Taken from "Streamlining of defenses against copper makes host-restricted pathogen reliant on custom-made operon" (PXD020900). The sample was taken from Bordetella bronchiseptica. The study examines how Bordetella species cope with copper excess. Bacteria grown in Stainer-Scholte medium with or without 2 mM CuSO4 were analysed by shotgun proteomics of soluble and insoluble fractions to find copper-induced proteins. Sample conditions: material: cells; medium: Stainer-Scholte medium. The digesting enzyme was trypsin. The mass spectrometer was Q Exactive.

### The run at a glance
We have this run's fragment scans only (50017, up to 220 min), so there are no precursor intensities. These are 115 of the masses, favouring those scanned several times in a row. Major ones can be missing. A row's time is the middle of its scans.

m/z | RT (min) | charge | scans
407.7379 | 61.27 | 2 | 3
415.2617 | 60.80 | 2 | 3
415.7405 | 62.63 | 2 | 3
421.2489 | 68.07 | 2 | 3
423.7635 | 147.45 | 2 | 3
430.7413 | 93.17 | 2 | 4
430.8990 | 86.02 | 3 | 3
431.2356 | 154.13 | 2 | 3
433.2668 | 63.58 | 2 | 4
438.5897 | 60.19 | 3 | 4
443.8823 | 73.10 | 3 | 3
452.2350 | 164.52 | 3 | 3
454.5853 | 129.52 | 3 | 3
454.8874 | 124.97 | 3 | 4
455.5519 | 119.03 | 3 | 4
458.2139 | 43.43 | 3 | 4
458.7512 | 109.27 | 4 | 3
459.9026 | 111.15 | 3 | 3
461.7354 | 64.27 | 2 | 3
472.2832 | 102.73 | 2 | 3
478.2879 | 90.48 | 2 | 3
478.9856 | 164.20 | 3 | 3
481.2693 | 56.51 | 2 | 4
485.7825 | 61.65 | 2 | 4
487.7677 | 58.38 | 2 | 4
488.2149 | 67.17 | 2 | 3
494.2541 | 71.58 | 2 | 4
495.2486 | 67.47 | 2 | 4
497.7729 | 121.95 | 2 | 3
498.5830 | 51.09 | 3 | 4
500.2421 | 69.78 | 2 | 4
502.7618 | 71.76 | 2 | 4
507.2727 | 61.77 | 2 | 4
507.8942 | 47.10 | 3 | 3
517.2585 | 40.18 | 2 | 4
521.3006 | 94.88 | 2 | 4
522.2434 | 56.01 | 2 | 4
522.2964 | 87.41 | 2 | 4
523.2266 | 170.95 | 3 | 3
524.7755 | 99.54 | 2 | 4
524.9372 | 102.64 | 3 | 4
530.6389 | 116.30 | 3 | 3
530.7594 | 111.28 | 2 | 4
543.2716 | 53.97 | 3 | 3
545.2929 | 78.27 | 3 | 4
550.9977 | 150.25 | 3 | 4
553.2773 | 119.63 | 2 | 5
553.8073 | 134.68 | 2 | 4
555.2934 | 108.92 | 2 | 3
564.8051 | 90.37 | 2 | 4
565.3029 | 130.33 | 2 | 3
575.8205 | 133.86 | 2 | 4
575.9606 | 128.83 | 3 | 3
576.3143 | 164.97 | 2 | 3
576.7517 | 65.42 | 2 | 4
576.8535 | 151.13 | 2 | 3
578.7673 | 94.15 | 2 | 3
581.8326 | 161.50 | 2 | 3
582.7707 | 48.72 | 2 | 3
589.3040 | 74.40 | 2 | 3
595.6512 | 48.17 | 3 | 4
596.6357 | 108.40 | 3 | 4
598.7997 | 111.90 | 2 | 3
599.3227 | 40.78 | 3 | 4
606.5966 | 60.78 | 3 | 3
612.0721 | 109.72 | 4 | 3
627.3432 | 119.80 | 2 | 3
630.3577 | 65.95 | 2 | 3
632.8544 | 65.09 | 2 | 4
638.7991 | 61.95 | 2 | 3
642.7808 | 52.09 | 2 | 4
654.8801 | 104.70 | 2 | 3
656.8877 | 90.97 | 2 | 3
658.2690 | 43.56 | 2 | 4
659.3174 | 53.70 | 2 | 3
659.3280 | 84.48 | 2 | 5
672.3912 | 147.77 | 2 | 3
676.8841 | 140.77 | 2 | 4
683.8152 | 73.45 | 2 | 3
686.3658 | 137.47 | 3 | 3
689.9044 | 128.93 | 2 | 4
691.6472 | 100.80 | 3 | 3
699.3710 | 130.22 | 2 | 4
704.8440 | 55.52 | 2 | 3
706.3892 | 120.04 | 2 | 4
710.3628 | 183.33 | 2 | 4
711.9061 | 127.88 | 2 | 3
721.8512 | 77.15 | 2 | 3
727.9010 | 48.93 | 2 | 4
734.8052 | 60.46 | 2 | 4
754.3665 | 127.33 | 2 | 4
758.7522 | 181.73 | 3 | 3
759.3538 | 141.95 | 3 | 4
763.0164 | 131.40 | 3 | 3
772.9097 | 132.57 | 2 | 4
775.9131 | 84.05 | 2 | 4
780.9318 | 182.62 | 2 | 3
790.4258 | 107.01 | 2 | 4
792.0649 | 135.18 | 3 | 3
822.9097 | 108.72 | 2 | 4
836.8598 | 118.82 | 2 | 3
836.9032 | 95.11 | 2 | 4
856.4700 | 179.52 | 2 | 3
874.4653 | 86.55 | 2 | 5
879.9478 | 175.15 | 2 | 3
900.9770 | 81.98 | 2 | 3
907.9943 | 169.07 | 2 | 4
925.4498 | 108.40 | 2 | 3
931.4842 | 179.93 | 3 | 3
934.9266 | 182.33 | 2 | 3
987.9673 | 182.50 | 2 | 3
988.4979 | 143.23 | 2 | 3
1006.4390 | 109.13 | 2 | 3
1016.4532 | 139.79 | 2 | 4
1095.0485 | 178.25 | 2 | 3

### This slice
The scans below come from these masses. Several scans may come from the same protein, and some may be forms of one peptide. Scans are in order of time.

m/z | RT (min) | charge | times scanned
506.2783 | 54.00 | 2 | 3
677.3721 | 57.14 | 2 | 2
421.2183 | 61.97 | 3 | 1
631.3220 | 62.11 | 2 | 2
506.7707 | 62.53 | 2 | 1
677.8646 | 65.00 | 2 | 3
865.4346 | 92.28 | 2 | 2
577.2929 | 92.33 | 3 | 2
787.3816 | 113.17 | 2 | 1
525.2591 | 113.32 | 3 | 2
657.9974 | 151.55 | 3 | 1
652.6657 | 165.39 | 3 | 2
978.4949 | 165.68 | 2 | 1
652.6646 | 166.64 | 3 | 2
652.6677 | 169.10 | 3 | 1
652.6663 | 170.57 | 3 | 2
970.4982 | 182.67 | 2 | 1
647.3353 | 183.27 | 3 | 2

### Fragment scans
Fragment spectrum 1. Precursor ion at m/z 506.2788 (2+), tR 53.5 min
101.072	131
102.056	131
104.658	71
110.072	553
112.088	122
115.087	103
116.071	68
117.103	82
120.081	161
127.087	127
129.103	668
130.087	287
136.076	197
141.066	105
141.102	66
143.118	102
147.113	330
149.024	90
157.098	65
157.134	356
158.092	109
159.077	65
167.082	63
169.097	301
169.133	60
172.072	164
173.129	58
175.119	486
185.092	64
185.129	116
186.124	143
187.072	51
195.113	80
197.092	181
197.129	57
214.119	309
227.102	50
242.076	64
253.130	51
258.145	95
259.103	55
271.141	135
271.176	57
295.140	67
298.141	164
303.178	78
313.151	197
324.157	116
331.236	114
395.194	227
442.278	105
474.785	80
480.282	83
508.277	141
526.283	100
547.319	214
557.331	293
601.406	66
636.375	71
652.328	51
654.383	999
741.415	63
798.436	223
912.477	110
Peptide: VNGSPPEAIK (high)
Source protein: Transcription termination factor Rho (rho, A0ABR4RBF0)
Identified fragments:
147.11	y(1)+
331.24	y(3)+
557.33	y(5)+
654.38	y(6)+
741.42	y(7)+
798.44	y(8)+
912.48	y(9)+
214.12	b(2)+
271.14	b(3)+
129.10	y(1)-H2O+
130.09	y(1)-NH3+
636.38	y(6)-H2O+
197.09	b(2)-NH3+
253.13	b(3)-H2O+
186.12	a(2)+
259.10	internal NGS
298.14	internal PEA
324.16	internal PPE
395.19	internal PPEA
508.28	internal PPEAI
102.06	imm E

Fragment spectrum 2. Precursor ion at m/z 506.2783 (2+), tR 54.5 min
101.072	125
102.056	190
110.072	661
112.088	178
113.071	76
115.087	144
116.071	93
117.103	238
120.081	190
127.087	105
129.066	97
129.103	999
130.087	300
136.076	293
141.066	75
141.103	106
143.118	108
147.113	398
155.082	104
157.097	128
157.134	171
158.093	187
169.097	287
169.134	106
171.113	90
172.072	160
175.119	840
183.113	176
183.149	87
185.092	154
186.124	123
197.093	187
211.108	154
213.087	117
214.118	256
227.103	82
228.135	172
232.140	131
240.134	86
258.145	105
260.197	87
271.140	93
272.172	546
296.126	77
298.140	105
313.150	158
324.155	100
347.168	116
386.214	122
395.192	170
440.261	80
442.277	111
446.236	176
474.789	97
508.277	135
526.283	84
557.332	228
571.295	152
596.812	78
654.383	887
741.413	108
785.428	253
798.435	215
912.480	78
Same precursor as scan 1. Shared peaks include that scan's b(2)+, b(3)+, y(1)+, y(5)+, y(6)+, y(7)+, y(8)+ and y(9)+.
Peptide: VNGSPPEAIK (high)
Source protein: Transcription termination factor Rho (rho, A0ABR4RBF0)
Identified fragments:
147.11	y(1)+
260.20	y(2)+
557.33	y(5)+
654.38	y(6)+
741.41	y(7)+
798.44	y(8)+
912.48	y(9)+
214.12	b(2)+
271.14	b(3)+
129.10	y(1)-H2O+
130.09	y(1)-NH3+
197.09	b(2)-NH3+
186.12	a(2)+
298.14	internal PEA
324.16	internal PPE
395.19	internal PPEA
508.28	internal PPEAI
102.06	imm E

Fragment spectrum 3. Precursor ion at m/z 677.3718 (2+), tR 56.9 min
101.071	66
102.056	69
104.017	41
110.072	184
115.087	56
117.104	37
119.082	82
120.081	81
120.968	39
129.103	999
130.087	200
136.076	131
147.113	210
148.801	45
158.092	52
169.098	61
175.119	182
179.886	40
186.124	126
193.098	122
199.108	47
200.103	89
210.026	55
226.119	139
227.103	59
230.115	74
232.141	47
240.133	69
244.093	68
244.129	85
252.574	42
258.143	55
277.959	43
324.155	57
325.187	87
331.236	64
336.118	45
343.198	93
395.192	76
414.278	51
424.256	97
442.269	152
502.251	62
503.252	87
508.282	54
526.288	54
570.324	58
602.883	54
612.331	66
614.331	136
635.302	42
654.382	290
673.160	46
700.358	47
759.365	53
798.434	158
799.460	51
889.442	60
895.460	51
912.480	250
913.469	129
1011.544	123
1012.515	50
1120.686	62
Relative to scan 1, the neutral mass is about 342.19 Da heavier. Shared peaks include that scan's y(1)+, y(3)+, y(6)+, y(8)+ and y(9)+.
Peptide: VDKVNGSPPEAIK (high)
Source protein: Transcription termination factor Rho (rho, A0ABR4RBF0)
Identified fragments:
147.11	y(1)+
331.24	y(3)+
654.38	y(6)+
798.43	y(8)+
912.48	y(9)+
1011.54	y(10)+
570.32	y(11)++
343.20	b(3)+
442.27	b(4)+
700.36	b(7)+
129.10	y(1)-H2O+
130.09	y(1)-NH3+
895.46	y(9)-NH3+
325.19	b(3)-H2O+
424.26	b(4)-H2O+
503.25	b(10)-H2O++
324.16	internal PPE
395.19	internal PPEA
102.06	imm E

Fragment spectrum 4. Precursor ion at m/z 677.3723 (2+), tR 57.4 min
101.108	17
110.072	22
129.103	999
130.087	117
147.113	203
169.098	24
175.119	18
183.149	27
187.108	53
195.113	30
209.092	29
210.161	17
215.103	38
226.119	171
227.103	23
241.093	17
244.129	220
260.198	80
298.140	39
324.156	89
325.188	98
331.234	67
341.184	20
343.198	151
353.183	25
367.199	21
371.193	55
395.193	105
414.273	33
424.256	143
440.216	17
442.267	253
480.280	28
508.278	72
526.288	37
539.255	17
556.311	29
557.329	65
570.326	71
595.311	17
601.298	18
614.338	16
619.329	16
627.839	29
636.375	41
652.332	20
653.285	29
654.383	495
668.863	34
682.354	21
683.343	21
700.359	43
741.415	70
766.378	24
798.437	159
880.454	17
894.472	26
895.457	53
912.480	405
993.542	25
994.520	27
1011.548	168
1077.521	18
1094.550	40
Same precursor as scan 3. The peaks in common include scan 3's b(7)+, y(1)+, y(3)+, y(6)+, y(8)+, y(9)+, y(10)+ and y(11)++.
Peptide: VDKVNGSPPEAIK (high)
Source protein: Transcription termination factor Rho (rho, A0ABR4RBF0)
Identified fragments:
147.11	y(1)+
260.20	y(2)+
331.23	y(3)+
557.33	y(5)+
654.38	y(6)+
741.42	y(7)+
798.44	y(8)+
912.48	y(9)+
1011.55	y(10)+
570.33	y(11)++
627.84	y(12)++
215.10	b(2)+
343.20	b(3)+
442.27	b(4)+
556.31	b(5)+
700.36	b(7)+
894.47	b(9)+
1094.55	b(11)+
129.10	y(1)-H2O+
130.09	y(1)-NH3+
636.38	y(6)-H2O+
895.46	y(9)-NH3+
993.54	y(10)-H2O+
994.52	y(10)-NH3+
619.33	y(12)-NH3++
325.19	b(3)-H2O+
424.26	b(4)-H2O+
682.35	b(7)-H2O+
683.34	b(7)-NH3+
1077.52	b(11)-NH3+
187.11	a(2)+
414.27	a(4)+
668.86	precursor-NH3++
195.11	internal PP
209.09	internal PE-H2O
227.10	internal PE
244.13	internal DK
298.14	internal PEA
324.16	internal PPE
395.19	internal PPEA
508.28	internal PPEAI
101.11	imm K

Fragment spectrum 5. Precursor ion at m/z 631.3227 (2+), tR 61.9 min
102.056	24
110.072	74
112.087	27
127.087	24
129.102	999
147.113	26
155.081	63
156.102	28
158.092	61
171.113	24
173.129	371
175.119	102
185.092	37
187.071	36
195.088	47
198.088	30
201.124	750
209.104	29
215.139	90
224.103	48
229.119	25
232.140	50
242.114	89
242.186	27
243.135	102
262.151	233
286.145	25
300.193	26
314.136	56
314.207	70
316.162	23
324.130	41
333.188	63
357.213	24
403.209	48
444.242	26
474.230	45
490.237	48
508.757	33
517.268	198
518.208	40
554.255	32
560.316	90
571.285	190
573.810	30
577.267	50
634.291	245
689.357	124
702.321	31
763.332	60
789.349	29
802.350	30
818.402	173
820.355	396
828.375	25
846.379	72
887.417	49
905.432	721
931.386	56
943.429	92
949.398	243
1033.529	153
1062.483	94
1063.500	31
Peptide: DIKSEENLTGR (high)
Source protein: Transcription termination factor Rho (rho, A0ABR4RBF0)
Identified fragments:
175.12	y(1)+
232.14	y(2)+
333.19	y(3)+
560.32	y(5)+
689.36	y(6)+
818.40	y(7)+
905.43	y(8)+
1033.53	y(9)+
517.27	y(9)++
573.81	y(10)++
229.12	b(2)+
357.21	b(3)+
444.24	b(4)+
158.09	y(1)-NH3+
316.16	y(3)-NH3+
887.42	y(8)-H2O+
508.76	y(9)-NH3++
201.12	a(2)+
102.06	imm E
112.09	imm R-NH3

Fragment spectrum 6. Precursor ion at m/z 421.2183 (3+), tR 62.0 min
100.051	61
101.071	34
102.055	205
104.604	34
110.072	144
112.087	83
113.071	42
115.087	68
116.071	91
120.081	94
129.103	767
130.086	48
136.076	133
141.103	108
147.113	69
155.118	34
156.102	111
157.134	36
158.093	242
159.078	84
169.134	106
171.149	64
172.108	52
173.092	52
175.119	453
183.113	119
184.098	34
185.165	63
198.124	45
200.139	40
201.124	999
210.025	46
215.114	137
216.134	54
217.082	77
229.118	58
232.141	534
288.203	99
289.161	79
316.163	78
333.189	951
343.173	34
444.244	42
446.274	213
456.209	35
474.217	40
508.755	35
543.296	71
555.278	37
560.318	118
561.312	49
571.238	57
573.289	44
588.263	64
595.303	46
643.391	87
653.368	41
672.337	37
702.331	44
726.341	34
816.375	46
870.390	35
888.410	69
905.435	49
Same neutral mass as scan 5, at another charge and at about the same time. Recurring here: that scan's b(2)+, b(4)+, y(1)+, y(2)+, y(3)+, y(5)+ and y(8)+.
Peptide: DIKSEENLTGR (high)
Source protein: Transcription termination factor Rho (rho, A0ABR4RBF0)
Identified fragments:
175.12	y(1)+
232.14	y(2)+
333.19	y(3)+
446.27	y(4)+
560.32	y(5)+
905.44	y(8)+
229.12	b(2)+
444.24	b(4)+
573.29	b(5)+
702.33	b(6)+
816.38	b(7)+
158.09	y(1)-NH3+
215.11	y(2)-NH3+
316.16	y(3)-NH3+
672.34	y(6)-NH3+
888.41	y(8)-NH3+
508.76	y(9)-NH3++
555.28	b(5)-H2O+
201.12	a(2)+
159.08	internal TG
198.12	internal KS-H2O
216.13	internal KS
217.08	internal SE
474.22	internal KSEE
102.06	imm E
112.09	imm R-NH3

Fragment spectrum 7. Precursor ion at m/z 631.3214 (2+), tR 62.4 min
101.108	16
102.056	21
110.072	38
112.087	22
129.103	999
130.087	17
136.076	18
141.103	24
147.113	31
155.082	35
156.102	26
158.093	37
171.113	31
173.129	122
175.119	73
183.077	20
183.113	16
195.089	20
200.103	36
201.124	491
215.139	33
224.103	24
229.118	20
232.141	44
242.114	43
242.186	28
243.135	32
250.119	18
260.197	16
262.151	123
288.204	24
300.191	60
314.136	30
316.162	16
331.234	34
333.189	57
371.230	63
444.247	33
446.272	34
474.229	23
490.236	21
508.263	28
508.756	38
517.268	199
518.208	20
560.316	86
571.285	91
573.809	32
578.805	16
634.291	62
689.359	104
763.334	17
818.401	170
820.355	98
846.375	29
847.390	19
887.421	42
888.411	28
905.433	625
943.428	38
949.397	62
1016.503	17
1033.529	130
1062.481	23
Same precursor as scan 5. Shared peaks include that scan's y(3)+, y(5)+, y(6)+, y(7)+, y(8)+, y(9)+, y(9)++ and y(10)++.
Peptide: DIKSEENLTGR (high)
Source protein: Transcription termination factor Rho (rho, A0ABR4RBF0)
Identified fragments:
175.12	y(1)+
232.14	y(2)+
333.19	y(3)+
446.27	y(4)+
560.32	y(5)+
689.36	y(6)+
818.40	y(7)+
905.43	y(8)+
1033.53	y(9)+
517.27	y(9)++
573.81	y(10)++
229.12	b(2)+
444.25	b(4)+
158.09	y(1)-NH3+
316.16	y(3)-NH3+
887.42	y(8)-H2O+
888.41	y(8)-NH3+
1016.50	y(9)-NH3+
508.26	y(9)-H2O++
508.76	y(9)-NH3++
201.12	a(2)+
215.14	internal LT
242.19	internal IK
101.11	imm K
102.06	imm E
112.09	imm R-NH3

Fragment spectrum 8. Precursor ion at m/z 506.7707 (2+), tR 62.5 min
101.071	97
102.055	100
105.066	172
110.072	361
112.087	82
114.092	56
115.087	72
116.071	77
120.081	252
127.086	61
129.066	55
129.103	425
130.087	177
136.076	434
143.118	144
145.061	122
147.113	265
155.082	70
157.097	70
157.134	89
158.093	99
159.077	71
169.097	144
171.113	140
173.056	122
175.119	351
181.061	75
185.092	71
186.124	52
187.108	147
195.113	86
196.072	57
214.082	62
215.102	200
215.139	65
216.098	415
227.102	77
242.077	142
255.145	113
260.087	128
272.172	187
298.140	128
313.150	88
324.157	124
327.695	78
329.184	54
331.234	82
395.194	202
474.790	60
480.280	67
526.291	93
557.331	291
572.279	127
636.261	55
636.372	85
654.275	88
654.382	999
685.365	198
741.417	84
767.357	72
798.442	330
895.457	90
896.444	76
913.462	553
Against scan 1, this peptide measures about 0.98 Da heavier. Shared peaks include scan 1's y(1)+, y(3)+, y(5)+, y(6)+, y(7)+ and y(8)+. Moved by the same mass: that scan's b(2)+ to 215.10, y(9)+ to 913.46.
Peptide: VN[Deamidated]GSPPEAIK (high)
Source protein: Transcription termination factor Rho (rho, A0ABR4RBF0)
Identified fragments:
147.11	y(1)+
331.23	y(3)+
557.33	y(5)+
654.38	y(6)+
327.70	y(6)++
741.42	y(7)+
798.44	y(8)+
913.46	y(9)+
215.10	b(2)+
129.10	y(1)-H2O+
130.09	y(1)-NH3+
636.37	y(6)-H2O+
895.46	y(9)-H2O+
896.44	y(9)-NH3+
187.11	a(2)+
242.08	internal N[Deamidated]GS-H2O
260.09	internal N[Deamidated]GS
298.14	internal PEA
324.16	internal PPE
395.19	internal PPEA
102.06	imm E

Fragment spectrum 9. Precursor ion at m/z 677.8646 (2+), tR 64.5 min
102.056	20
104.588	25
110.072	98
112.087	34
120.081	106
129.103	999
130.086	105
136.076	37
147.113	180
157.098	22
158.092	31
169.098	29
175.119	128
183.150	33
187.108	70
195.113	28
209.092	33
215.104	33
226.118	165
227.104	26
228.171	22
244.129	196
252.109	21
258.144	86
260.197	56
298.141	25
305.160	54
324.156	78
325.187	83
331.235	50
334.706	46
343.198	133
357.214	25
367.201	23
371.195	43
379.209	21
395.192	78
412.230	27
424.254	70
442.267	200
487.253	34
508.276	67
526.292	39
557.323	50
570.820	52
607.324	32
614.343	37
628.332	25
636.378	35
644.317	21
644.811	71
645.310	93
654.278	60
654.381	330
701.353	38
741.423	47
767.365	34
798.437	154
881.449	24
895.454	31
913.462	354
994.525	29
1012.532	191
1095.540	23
Relative to scan 4, the neutral mass is about 0.98 Da heavier. The peaks in common include that scan's b(4)+, y(1)+, y(2)+, y(3)+, y(5)+, y(6)+, y(7)+ and y(8)+. Shifted by that mass: scan 4's b(7)+ to 701.35, b(9)+ to 895.45, b(11)+ to 1095.54, y(9)+ to 913.46, y(10)+ to 1012.53.
Peptide: VDKVN[Deamidated]GSPPEAIK (high)
Source protein: Transcription termination factor Rho (rho, A0ABR4RBF0)
Identified fragments:
147.11	y(1)+
260.20	y(2)+
331.24	y(3)+
557.32	y(5)+
654.38	y(6)+
741.42	y(7)+
798.44	y(8)+
913.46	y(9)+
1012.53	y(10)+
570.82	y(11)++
628.33	y(12)++
215.10	b(2)+
343.20	b(3)+
442.27	b(4)+
701.35	b(7)+
895.45	b(9)+
1095.54	b(11)+
129.10	y(1)-H2O+
130.09	y(1)-NH3+
636.38	y(6)-H2O+
994.53	y(10)-H2O+
325.19	b(3)-H2O+
424.25	b(4)-H2O+
187.11	a(2)+
195.11	internal PP
209.09	internal PE-H2O
227.10	internal PE
228.17	internal KV
244.13	internal DK
298.14	internal PEA
324.16	internal PPE
395.19	internal PPEA
508.28	internal PPEAI
102.06	imm E

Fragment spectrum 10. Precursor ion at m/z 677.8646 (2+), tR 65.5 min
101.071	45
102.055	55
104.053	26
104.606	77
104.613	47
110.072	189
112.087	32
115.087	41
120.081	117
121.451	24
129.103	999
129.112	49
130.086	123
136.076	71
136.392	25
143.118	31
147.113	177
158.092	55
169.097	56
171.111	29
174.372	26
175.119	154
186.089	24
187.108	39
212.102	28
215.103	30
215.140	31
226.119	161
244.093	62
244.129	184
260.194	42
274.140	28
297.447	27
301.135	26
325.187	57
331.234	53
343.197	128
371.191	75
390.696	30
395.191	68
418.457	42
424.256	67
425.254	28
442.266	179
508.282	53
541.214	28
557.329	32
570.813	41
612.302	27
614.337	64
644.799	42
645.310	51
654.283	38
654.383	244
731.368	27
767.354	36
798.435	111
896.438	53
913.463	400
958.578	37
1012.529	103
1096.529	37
Same precursor as scan 9. Recurring here: that scan's y(2)+, y(3)+, y(5)+, y(6)+, y(8)+, y(9)+, y(10)+ and y(11)++.
Peptide: VDKVN[Deamidated]GSPPEAIK (high)
Source protein: Transcription termination factor Rho (rho, A0ABR4RBF0)
Identified fragments:
147.11	y(1)+
260.19	y(2)+
331.23	y(3)+
557.33	y(5)+
654.38	y(6)+
798.44	y(8)+
913.46	y(9)+
1012.53	y(10)+
570.81	y(11)++
215.10	b(2)+
343.20	b(3)+
442.27	b(4)+
129.10	y(1)-H2O+
130.09	y(1)-NH3+
896.44	y(9)-NH3+
325.19	b(3)-H2O+
424.26	b(4)-H2O+
390.70	b(8)-H2O++
187.11	a(2)+
395.19	internal PPEA
102.06	imm E

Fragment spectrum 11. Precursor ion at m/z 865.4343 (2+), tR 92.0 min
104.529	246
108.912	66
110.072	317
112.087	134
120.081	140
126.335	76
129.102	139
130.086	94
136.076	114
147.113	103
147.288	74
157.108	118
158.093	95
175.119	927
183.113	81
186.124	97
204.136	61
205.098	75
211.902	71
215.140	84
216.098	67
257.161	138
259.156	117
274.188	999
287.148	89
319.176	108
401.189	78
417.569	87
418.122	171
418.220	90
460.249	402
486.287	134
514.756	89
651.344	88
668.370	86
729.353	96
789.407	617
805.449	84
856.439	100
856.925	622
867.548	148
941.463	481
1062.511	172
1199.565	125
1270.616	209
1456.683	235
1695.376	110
Peptide: RFNLHTGDSIEGEVR (high)
Source protein: Transcription termination factor Rho (rho, A0ABR4RBF0)
Identified fragments:
175.12	y(1)+
274.19	y(2)+
460.25	y(4)+
789.41	y(7)+
1062.51	y(10)+
1199.57	y(11)+
418.22	b(3)+
668.37	b(5)+
941.46	b(8)+
514.76	b(9)++
1270.62	b(11)+
1456.68	b(13)+
157.11	y(1)-H2O+
158.09	y(1)-NH3+
257.16	y(2)-NH3+
287.15	b(2)-NH3+
401.19	b(3)-NH3+
651.34	b(5)-NH3+
856.44	precursor-H2O++
856.93	precursor-NH3++
110.07	imm H
112.09	imm R-NH3
120.08	imm F

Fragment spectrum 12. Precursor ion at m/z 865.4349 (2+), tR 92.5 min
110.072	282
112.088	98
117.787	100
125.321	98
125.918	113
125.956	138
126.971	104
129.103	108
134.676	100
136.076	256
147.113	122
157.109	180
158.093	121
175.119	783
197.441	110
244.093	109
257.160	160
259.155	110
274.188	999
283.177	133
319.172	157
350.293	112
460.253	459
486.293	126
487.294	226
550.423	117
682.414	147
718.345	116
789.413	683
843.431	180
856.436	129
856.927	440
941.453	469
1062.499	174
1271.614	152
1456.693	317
The same precursor as scan 11. Shared peaks include scan 11's b(8)+, b(13)+, y(1)+, y(2)+, y(4)+, y(7)+ and y(10)+.
Peptide: RFNLHTGDSIEGEVR (fairly high)
Source protein: Transcription termination factor Rho (rho, A0ABR4RBF0)
Identified fragments:
175.12	y(1)+
274.19	y(2)+
460.25	y(4)+
789.41	y(7)+
1062.50	y(10)+
941.45	b(8)+
1456.69	b(13)+
157.11	y(1)-H2O+
158.09	y(1)-NH3+
257.16	y(2)-NH3+
856.44	precursor-H2O++
856.93	precursor-NH3++
110.07	imm H
112.09	imm R-NH3

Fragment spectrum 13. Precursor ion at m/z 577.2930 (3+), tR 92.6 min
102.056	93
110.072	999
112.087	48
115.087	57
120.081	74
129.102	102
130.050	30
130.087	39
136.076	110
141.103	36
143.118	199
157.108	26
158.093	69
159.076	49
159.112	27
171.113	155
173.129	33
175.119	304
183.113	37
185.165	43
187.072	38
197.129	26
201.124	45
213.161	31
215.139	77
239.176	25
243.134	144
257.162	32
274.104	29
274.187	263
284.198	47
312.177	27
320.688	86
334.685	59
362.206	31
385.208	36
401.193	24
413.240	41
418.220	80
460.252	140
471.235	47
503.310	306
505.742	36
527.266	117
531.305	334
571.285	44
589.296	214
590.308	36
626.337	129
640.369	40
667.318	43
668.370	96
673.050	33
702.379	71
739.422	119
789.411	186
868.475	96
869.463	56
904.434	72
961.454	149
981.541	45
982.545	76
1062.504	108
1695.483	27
Same neutral mass as scan 12, at another charge and at about the same time. The peaks in common include scan 12's y(1)+, y(2)+, y(4)+, y(7)+ and y(10)+.
Peptide: RFNLHTGDSIEGEVR (high)
Source protein: Transcription termination factor Rho (rho, A0ABR4RBF0)
Identified fragments:
175.12	y(1)+
274.19	y(2)+
460.25	y(4)+
589.30	y(5)+
702.38	y(6)+
789.41	y(7)+
904.43	y(8)+
961.45	y(9)+
1062.50	y(10)+
418.22	b(3)+
531.31	b(4)+
668.37	b(5)+
334.69	b(5)++
385.21	b(6)++
471.24	b(8)++
571.29	b(10)++
157.11	y(1)-H2O+
158.09	y(1)-NH3+
257.16	y(2)-NH3+
401.19	b(3)-NH3+
505.74	b(9)-H2O++
503.31	a(4)+
640.37	a(5)+
159.08	internal TG
173.13	internal SI-CO
183.11	internal SI-H2O
187.07	internal EG
201.12	internal SI
215.14	internal IE-CO
243.13	internal IE
274.10	internal TGD
102.06	imm E
110.07	imm H
112.09	imm R-NH3
120.08	imm F

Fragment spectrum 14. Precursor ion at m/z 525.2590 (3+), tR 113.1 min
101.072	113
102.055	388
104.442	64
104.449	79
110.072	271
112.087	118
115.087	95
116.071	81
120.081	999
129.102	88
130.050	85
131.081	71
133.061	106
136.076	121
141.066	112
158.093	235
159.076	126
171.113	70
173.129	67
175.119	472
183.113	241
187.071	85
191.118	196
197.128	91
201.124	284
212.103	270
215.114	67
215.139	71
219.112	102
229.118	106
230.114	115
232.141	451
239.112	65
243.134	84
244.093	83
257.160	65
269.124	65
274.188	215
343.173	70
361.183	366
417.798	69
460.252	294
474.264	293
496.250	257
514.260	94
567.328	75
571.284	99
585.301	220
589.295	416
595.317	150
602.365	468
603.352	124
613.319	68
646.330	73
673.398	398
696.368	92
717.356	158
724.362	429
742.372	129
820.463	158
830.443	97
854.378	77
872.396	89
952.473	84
Compared with scan 11, this peptide measures about 156.10 Da lighter. Shared peaks include scan 11's y(1)+, y(2)+ and y(4)+.
Peptide: FNLHTGDSIEGEVR (fairly high)
Source protein: Transcription termination factor Rho (rho, A0ABR4RBF0)
Identified fragments:
175.12	y(1)+
274.19	y(2)+
460.25	y(4)+
589.30	y(5)+
872.40	b(8)+
158.09	y(1)-NH3+
257.16	y(2)-NH3+
571.28	y(5)-H2O+
854.38	b(8)-H2O+
102.06	imm E
110.07	imm H
112.09	imm R-NH3
120.08	imm F
Likely also present: ASAFAGAVLSR/2 at m/z 525.29, with b(2)+ 159.08, b(3)+ 230.11, y(6)+ 602.37, y(7)+ 673.40, y(8)+ 820.46

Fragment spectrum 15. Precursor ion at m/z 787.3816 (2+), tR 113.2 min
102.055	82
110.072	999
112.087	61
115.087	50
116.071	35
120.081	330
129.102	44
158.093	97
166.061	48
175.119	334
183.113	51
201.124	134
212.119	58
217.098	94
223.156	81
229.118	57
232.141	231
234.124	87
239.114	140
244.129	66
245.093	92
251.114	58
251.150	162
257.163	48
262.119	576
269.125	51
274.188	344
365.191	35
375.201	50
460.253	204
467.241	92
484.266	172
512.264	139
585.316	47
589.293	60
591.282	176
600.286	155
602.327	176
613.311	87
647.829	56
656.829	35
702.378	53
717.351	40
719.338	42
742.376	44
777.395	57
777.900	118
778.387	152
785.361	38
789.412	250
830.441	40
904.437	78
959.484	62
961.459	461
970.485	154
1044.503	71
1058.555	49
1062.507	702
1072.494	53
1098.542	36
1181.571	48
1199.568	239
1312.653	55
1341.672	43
The same neutral mass as scan 14, at another charge and at about the same time. Shared peaks include that scan's y(1)+, y(2)+, y(4)+ and y(5)+.
Peptide: FNLHTGDSIEGEVR (high)
Source protein: Transcription termination factor Rho (rho, A0ABR4RBF0)
Identified fragments:
175.12	y(1)+
274.19	y(2)+
460.25	y(4)+
589.29	y(5)+
702.38	y(6)+
789.41	y(7)+
904.44	y(8)+
961.46	y(9)+
1062.51	y(10)+
1199.57	y(11)+
600.29	y(11)++
1312.65	y(12)+
656.83	y(12)++
262.12	b(2)+
375.20	b(3)+
512.26	b(4)+
613.31	b(5)+
785.36	b(7)+
158.09	y(1)-NH3+
257.16	y(2)-NH3+
1044.50	y(10)-H2O+
591.28	y(11)-H2O++
647.83	y(12)-H2O++
245.09	b(2)-NH3+
234.12	a(2)+
484.27	a(4)+
585.32	a(5)+
183.11	internal SI-H2O
201.12	internal SI
223.16	internal LH-CO
239.11	internal HT
251.15	internal LH
365.19	internal NLH
102.06	imm E
110.07	imm H
112.09	imm R-NH3
120.08	imm F
Likely also present: EVERVEIDQLEGR/2 at m/z 786.41, with b(2)+ 229.12, y(2)+ 232.14, y(5)+ 602.33, y(6)+ 717.35, b(6)+ 742.38, y(7)+ 830.44, y(8)+ 959.48, b(8)+ 970.49, y(9)+ 1058.56, b(9)+ 1098.54

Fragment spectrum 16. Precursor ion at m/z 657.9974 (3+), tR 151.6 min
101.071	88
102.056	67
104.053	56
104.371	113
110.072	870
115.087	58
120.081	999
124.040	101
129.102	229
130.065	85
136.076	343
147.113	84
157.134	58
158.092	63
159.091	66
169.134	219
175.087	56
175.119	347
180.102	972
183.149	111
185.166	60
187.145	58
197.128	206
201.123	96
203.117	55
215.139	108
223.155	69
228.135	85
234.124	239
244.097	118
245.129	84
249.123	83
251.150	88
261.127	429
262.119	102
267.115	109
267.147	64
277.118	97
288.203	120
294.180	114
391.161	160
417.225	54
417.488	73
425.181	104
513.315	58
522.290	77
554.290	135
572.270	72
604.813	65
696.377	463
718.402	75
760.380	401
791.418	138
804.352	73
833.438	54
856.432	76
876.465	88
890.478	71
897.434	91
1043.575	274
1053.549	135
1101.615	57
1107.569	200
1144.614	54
Peptide: IM[Oxidation]FENLTPLHPNQVM[Oxidation]R (fairly high)
Source protein: Transcription termination factor Rho (rho, A0ABR4RBF0)
Identified fragments:
175.12	y(1)+
760.38	y(6)+
897.43	y(7)+
1107.57	y(9)+
554.29	y(9)++
604.81	y(10)++
856.43	y(14)++
261.13	b(2)+
158.09	y(1)-NH3+
696.38	y(6)-CH4SO+
833.44	y(7)-CH4SO+
1043.58	y(9)-CH4SO+
522.29	y(9)-CH4SO++
1144.61	y(10)-CH4SO+
197.13	b(2)-CH4SO+
391.16	internal FEN
101.07	imm Q
102.06	imm E
104.05	imm M
110.07	imm H
120.08	imm F

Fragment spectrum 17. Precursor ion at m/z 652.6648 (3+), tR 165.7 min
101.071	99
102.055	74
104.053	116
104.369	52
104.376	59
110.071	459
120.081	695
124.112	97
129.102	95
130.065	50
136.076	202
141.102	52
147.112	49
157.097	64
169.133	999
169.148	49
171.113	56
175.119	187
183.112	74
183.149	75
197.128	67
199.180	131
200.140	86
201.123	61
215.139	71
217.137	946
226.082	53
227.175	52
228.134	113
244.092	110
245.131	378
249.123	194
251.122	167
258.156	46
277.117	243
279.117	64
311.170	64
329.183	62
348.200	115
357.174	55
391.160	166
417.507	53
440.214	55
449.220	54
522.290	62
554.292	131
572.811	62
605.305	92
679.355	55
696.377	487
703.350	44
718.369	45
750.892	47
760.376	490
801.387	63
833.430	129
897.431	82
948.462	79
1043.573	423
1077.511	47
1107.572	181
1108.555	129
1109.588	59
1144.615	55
Compared with scan 16, the neutral mass is about 16.00 Da lighter. Recurring here: scan 16's y(1)+, y(6)+, y(7)+, y(9)+ and y(9)++. Shifted by that mass: that scan's b(2)+ to 245.13.
Peptide: IMFENLTPLHPNQVM[Oxidation]R (fairly high)
Source protein: Transcription termination factor Rho (rho, A0ABR4RBF0)
Identified fragments:
175.12	y(1)+
760.38	y(6)+
897.43	y(7)+
449.22	y(7)++
1107.57	y(9)+
554.29	y(9)++
718.37	y(12)++
245.13	b(2)+
258.16	y(2)-CH4SO+
696.38	y(6)-CH4SO+
1043.57	y(9)-CH4SO+
522.29	y(9)-CH4SO++
1144.62	y(10)-CH4SO+
217.14	a(2)+
311.17	internal NLT-H2O
329.18	internal NLT
348.20	internal PLH
357.17	internal ENL
391.16	internal FEN
101.07	imm Q
102.06	imm E
104.05	imm M
110.07	imm H
120.08	imm F

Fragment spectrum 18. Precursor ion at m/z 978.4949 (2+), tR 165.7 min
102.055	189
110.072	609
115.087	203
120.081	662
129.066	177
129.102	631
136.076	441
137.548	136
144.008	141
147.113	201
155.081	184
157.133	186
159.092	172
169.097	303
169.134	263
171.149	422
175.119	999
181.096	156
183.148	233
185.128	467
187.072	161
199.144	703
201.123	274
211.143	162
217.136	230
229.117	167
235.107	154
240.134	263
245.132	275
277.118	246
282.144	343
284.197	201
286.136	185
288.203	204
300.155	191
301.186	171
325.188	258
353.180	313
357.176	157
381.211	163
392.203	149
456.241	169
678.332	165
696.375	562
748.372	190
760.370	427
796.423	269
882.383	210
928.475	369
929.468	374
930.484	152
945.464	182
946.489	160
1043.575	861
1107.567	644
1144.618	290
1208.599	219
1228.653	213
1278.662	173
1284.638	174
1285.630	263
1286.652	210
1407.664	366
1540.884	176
The same neutral mass as scan 17, in a different charge state and at about the same time. The peaks in common include scan 17's b(2)+, y(1)+, y(6)+ and y(9)+.
Peptide: IMFENLTPLHPNQVM[Oxidation]R (fairly high)
Source protein: Transcription termination factor Rho (rho, A0ABR4RBF0)
Identified fragments:
175.12	y(1)+
760.37	y(6)+
1107.57	y(9)+
1208.60	y(10)+
245.13	b(2)+
392.20	b(3)+
748.37	b(6)+
946.49	b(8)+
696.38	y(6)-CH4SO+
1043.58	y(9)-CH4SO+
1144.62	y(10)-CH4SO+
928.48	b(8)-H2O+
217.14	a(2)+
357.18	internal ENL
102.06	imm E
110.07	imm H
120.08	imm F

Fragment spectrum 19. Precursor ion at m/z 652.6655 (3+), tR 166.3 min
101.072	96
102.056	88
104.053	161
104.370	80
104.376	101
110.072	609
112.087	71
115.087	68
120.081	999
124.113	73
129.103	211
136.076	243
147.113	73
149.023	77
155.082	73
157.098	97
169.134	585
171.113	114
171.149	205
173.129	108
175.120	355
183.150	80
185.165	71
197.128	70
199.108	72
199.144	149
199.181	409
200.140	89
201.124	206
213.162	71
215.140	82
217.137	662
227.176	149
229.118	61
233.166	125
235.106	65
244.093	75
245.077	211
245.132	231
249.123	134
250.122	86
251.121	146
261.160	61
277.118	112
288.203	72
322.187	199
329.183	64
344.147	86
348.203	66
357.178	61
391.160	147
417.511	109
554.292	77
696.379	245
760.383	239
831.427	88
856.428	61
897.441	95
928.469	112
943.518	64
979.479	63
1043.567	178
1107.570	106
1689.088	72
Same neutral mass as scan 18, in a different charge state. Recurring here: scan 18's b(2)+, y(1)+, y(6)+ and y(9)+.
Peptide: IMFENLTPLHPNQVM[Oxidation]R (fairly high)
Source protein: Transcription termination factor Rho (rho, A0ABR4RBF0)
Identified fragments:
175.12	y(1)+
760.38	y(6)+
897.44	y(7)+
1107.57	y(9)+
554.29	y(9)++
856.43	y(14)++
245.13	b(2)+
696.38	y(6)-CH4SO+
928.47	b(8)-H2O+
217.14	a(2)+
329.18	internal NLT
348.20	internal PLH
357.18	internal ENL
391.16	internal FEN
101.07	imm Q
102.06	imm E
104.05	imm M
110.07	imm H
112.09	imm R-NH3
120.08	imm F

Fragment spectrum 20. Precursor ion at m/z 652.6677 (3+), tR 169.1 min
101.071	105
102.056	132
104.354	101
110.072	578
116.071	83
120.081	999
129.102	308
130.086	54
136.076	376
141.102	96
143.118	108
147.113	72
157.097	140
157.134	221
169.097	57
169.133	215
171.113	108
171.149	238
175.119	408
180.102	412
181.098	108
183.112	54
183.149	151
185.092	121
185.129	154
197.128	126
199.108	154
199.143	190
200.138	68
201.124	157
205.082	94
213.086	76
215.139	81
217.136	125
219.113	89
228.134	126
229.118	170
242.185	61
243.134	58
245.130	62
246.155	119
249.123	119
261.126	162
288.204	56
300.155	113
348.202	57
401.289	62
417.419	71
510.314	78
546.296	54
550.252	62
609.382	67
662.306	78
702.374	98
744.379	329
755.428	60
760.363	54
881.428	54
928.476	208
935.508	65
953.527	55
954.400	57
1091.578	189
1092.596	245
Compared with scan 16, this peptide measures about 15.99 Da lighter. Recurring here: scan 16's b(2)+ and y(1)+. Moved by the same mass, divided by the ion's charge: scan 16's y(6)+ to 744.38, y(7)+ to 881.43, y(9)+ to 1091.58, y(9)++ to 546.30.
Peptide: IM[Oxidation]FENLTPLHPNQVMR (fairly high)
Source protein: Transcription termination factor Rho (rho, A0ABR4RBF0)
Identified fragments:
175.12	y(1)+
744.38	y(6)+
881.43	y(7)+
1091.58	y(9)+
546.30	y(9)++
261.13	b(2)+
197.13	b(2)-CH4SO+
348.20	internal PLH
101.07	imm Q
102.06	imm E
110.07	imm H
120.08	imm F

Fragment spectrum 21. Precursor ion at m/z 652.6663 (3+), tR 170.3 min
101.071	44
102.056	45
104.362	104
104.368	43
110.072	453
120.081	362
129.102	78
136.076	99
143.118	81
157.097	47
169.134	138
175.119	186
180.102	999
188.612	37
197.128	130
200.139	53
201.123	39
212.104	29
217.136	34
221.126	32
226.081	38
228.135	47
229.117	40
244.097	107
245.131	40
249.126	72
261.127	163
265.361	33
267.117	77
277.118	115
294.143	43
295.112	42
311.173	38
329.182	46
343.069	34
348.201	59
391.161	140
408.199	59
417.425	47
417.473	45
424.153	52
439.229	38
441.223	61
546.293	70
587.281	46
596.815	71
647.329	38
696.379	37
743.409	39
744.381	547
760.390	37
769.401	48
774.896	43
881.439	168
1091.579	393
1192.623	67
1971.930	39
The same precursor as scan 20. Shared peaks include scan 20's b(2)+, y(1)+, y(6)+, y(7)+, y(9)+ and y(9)++.
Peptide: IM[Oxidation]FENLTPLHPNQVMR (high)
Source protein: Transcription termination factor Rho (rho, A0ABR4RBF0)
Identified fragments:
175.12	y(1)+
647.33	y(5)+
744.38	y(6)+
881.44	y(7)+
441.22	y(7)++
1091.58	y(9)+
546.29	y(9)++
1192.62	y(10)+
596.82	y(10)++
774.90	y(13)++
261.13	b(2)+
408.20	b(3)+
197.13	b(2)-CH4SO+
587.28	b(5)-CH4SO+
200.14	internal NL-CO
212.10	internal PN
228.14	internal NL
249.13	internal FE-CO
267.12	internal M[Oxidation]F-CO
277.12	internal FE
295.11	internal M[Oxidation]F
311.17	internal NLT-H2O
329.18	internal NLT
348.20	internal PLH
391.16	internal FEN
424.15	internal M[Oxidation]FE
439.23	internal PNQV
101.07	imm Q
102.06	imm E
110.07	imm H
120.08	imm F

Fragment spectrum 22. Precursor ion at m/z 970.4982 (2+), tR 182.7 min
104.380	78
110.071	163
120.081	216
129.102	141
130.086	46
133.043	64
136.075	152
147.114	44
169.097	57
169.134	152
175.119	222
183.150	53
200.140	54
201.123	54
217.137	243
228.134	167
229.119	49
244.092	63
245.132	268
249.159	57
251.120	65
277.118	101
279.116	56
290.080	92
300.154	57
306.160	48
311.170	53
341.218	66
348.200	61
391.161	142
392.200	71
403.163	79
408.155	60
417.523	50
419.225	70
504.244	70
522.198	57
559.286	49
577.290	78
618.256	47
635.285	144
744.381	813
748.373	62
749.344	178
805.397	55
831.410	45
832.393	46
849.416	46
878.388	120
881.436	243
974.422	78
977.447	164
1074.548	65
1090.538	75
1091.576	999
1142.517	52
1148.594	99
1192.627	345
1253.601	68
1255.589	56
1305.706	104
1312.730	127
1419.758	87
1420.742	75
Compared with scan 17, the neutral mass is about 15.99 Da lighter. Shared peaks include scan 17's b(2)+ and y(1)+. Moved by the same mass: scan 17's y(6)+ to 744.38, y(7)+ to 881.44, y(9)+ to 1091.58.
Peptide: IMFENLTPLHPNQVMR (high)
Source protein: Transcription termination factor Rho (rho, A0ABR4RBF0)
Identified fragments:
175.12	y(1)+
306.16	y(2)+
744.38	y(6)+
881.44	y(7)+
1091.58	y(9)+
1192.63	y(10)+
1305.71	y(11)+
1419.76	y(12)+
245.13	b(2)+
392.20	b(3)+
635.29	b(5)+
748.37	b(6)+
849.42	b(7)+
1074.55	y(9)-NH3+
618.26	b(5)-NH3+
831.41	b(7)-H2O+
832.39	b(7)-NH3+
217.14	a(2)+
200.14	internal NL-CO
228.13	internal NL
244.09	internal EN
251.12	internal MF-CO
277.12	internal FE
279.12	internal MF
348.20	internal PLH
391.16	internal FEN
408.16	internal MFE
504.24	internal FENL
522.20	internal MFEN
110.07	imm H
120.08	imm F

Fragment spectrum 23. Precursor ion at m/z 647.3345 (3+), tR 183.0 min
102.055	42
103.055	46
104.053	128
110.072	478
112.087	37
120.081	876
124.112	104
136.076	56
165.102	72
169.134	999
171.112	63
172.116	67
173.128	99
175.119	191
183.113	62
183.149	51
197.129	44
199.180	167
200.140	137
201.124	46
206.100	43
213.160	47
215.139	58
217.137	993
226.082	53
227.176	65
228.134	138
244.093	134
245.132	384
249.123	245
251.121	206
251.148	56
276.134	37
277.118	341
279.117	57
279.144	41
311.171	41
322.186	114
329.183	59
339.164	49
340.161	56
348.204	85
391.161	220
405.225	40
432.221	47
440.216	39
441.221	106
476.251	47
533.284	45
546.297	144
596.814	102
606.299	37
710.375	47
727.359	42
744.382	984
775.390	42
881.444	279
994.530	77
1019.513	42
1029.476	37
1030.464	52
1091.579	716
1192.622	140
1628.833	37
The same neutral mass as scan 22, in a different charge state and at about the same time. The peaks in common include scan 22's b(2)+, y(1)+, y(6)+, y(7)+, y(9)+ and y(10)+.
Peptide: IMFENLTPLHPNQVMR (high)
Source protein: Transcription termination factor Rho (rho, A0ABR4RBF0)
Identified fragments:
175.12	y(1)+
405.23	y(3)+
533.28	y(4)+
744.38	y(6)+
881.44	y(7)+
441.22	y(7)++
994.53	y(8)+
1091.58	y(9)+
546.30	y(9)++
1192.62	y(10)+
596.81	y(10)++
710.38	y(12)++
245.13	b(2)+
727.36	y(6)-NH3+
217.14	a(2)+
197.13	internal LT-H2O
200.14	internal NL-CO
215.14	internal LT
226.08	internal EN-H2O
228.13	internal NL
244.09	internal EN
249.12	internal FE-CO
251.12	internal MF-CO
251.15	internal LH
277.12	internal FE
279.12	internal MF
311.17	internal NLT-H2O
329.18	internal NLT
340.16	internal PNQ
348.20	internal PLH
391.16	internal FEN
102.06	imm E
104.05	imm M
110.07	imm H
112.09	imm R-NH3
120.08	imm F

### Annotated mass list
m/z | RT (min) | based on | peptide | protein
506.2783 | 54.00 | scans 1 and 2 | VNGSPPEAIK | rho
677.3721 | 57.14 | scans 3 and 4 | VDKVNGSPPEAIK | rho
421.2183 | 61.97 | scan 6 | DIKSEENLTGR | rho
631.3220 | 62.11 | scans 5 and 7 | DIKSEENLTGR | rho
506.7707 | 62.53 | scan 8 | VN[Deamidated]GSPPEAIK | rho
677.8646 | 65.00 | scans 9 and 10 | VDKVN[Deamidated]GSPPEAIK | rho
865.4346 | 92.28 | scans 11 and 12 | RFNLHTGDSIEGEVR | rho
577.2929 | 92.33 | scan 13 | RFNLHTGDSIEGEVR | rho
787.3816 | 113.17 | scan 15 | FNLHTGDSIEGEVR | rho
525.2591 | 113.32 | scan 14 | FNLHTGDSIEGEVR | rho
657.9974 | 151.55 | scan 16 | IM[Oxidation]FENLTPLHPNQVM[Oxidation]R | rho
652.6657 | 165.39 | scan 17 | IMFENLTPLHPNQVM[Oxidation]R | rho
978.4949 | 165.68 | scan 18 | IMFENLTPLHPNQVM[Oxidation]R | rho
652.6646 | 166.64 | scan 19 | IMFENLTPLHPNQVM[Oxidation]R | rho
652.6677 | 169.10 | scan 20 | IM[Oxidation]FENLTPLHPNQVMR | rho
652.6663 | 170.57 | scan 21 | IM[Oxidation]FENLTPLHPNQVMR | rho
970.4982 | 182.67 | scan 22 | IMFENLTPLHPNQVMR | rho
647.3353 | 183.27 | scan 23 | IMFENLTPLHPNQVMR | rho

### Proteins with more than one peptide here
- Scans 1, 2, 3, 4, 5, 6, 7, 8, 9, 10, 11, 12, 13, 14, 15, 16, 17, 18, 19, 20, 21, 22 and 23: 6 peptides of Transcription termination factor Rho (rho, A0ABR4RBF0). These scans cover residues 88-102, 116-128, 131-146 and 150-160 of its 418 residues.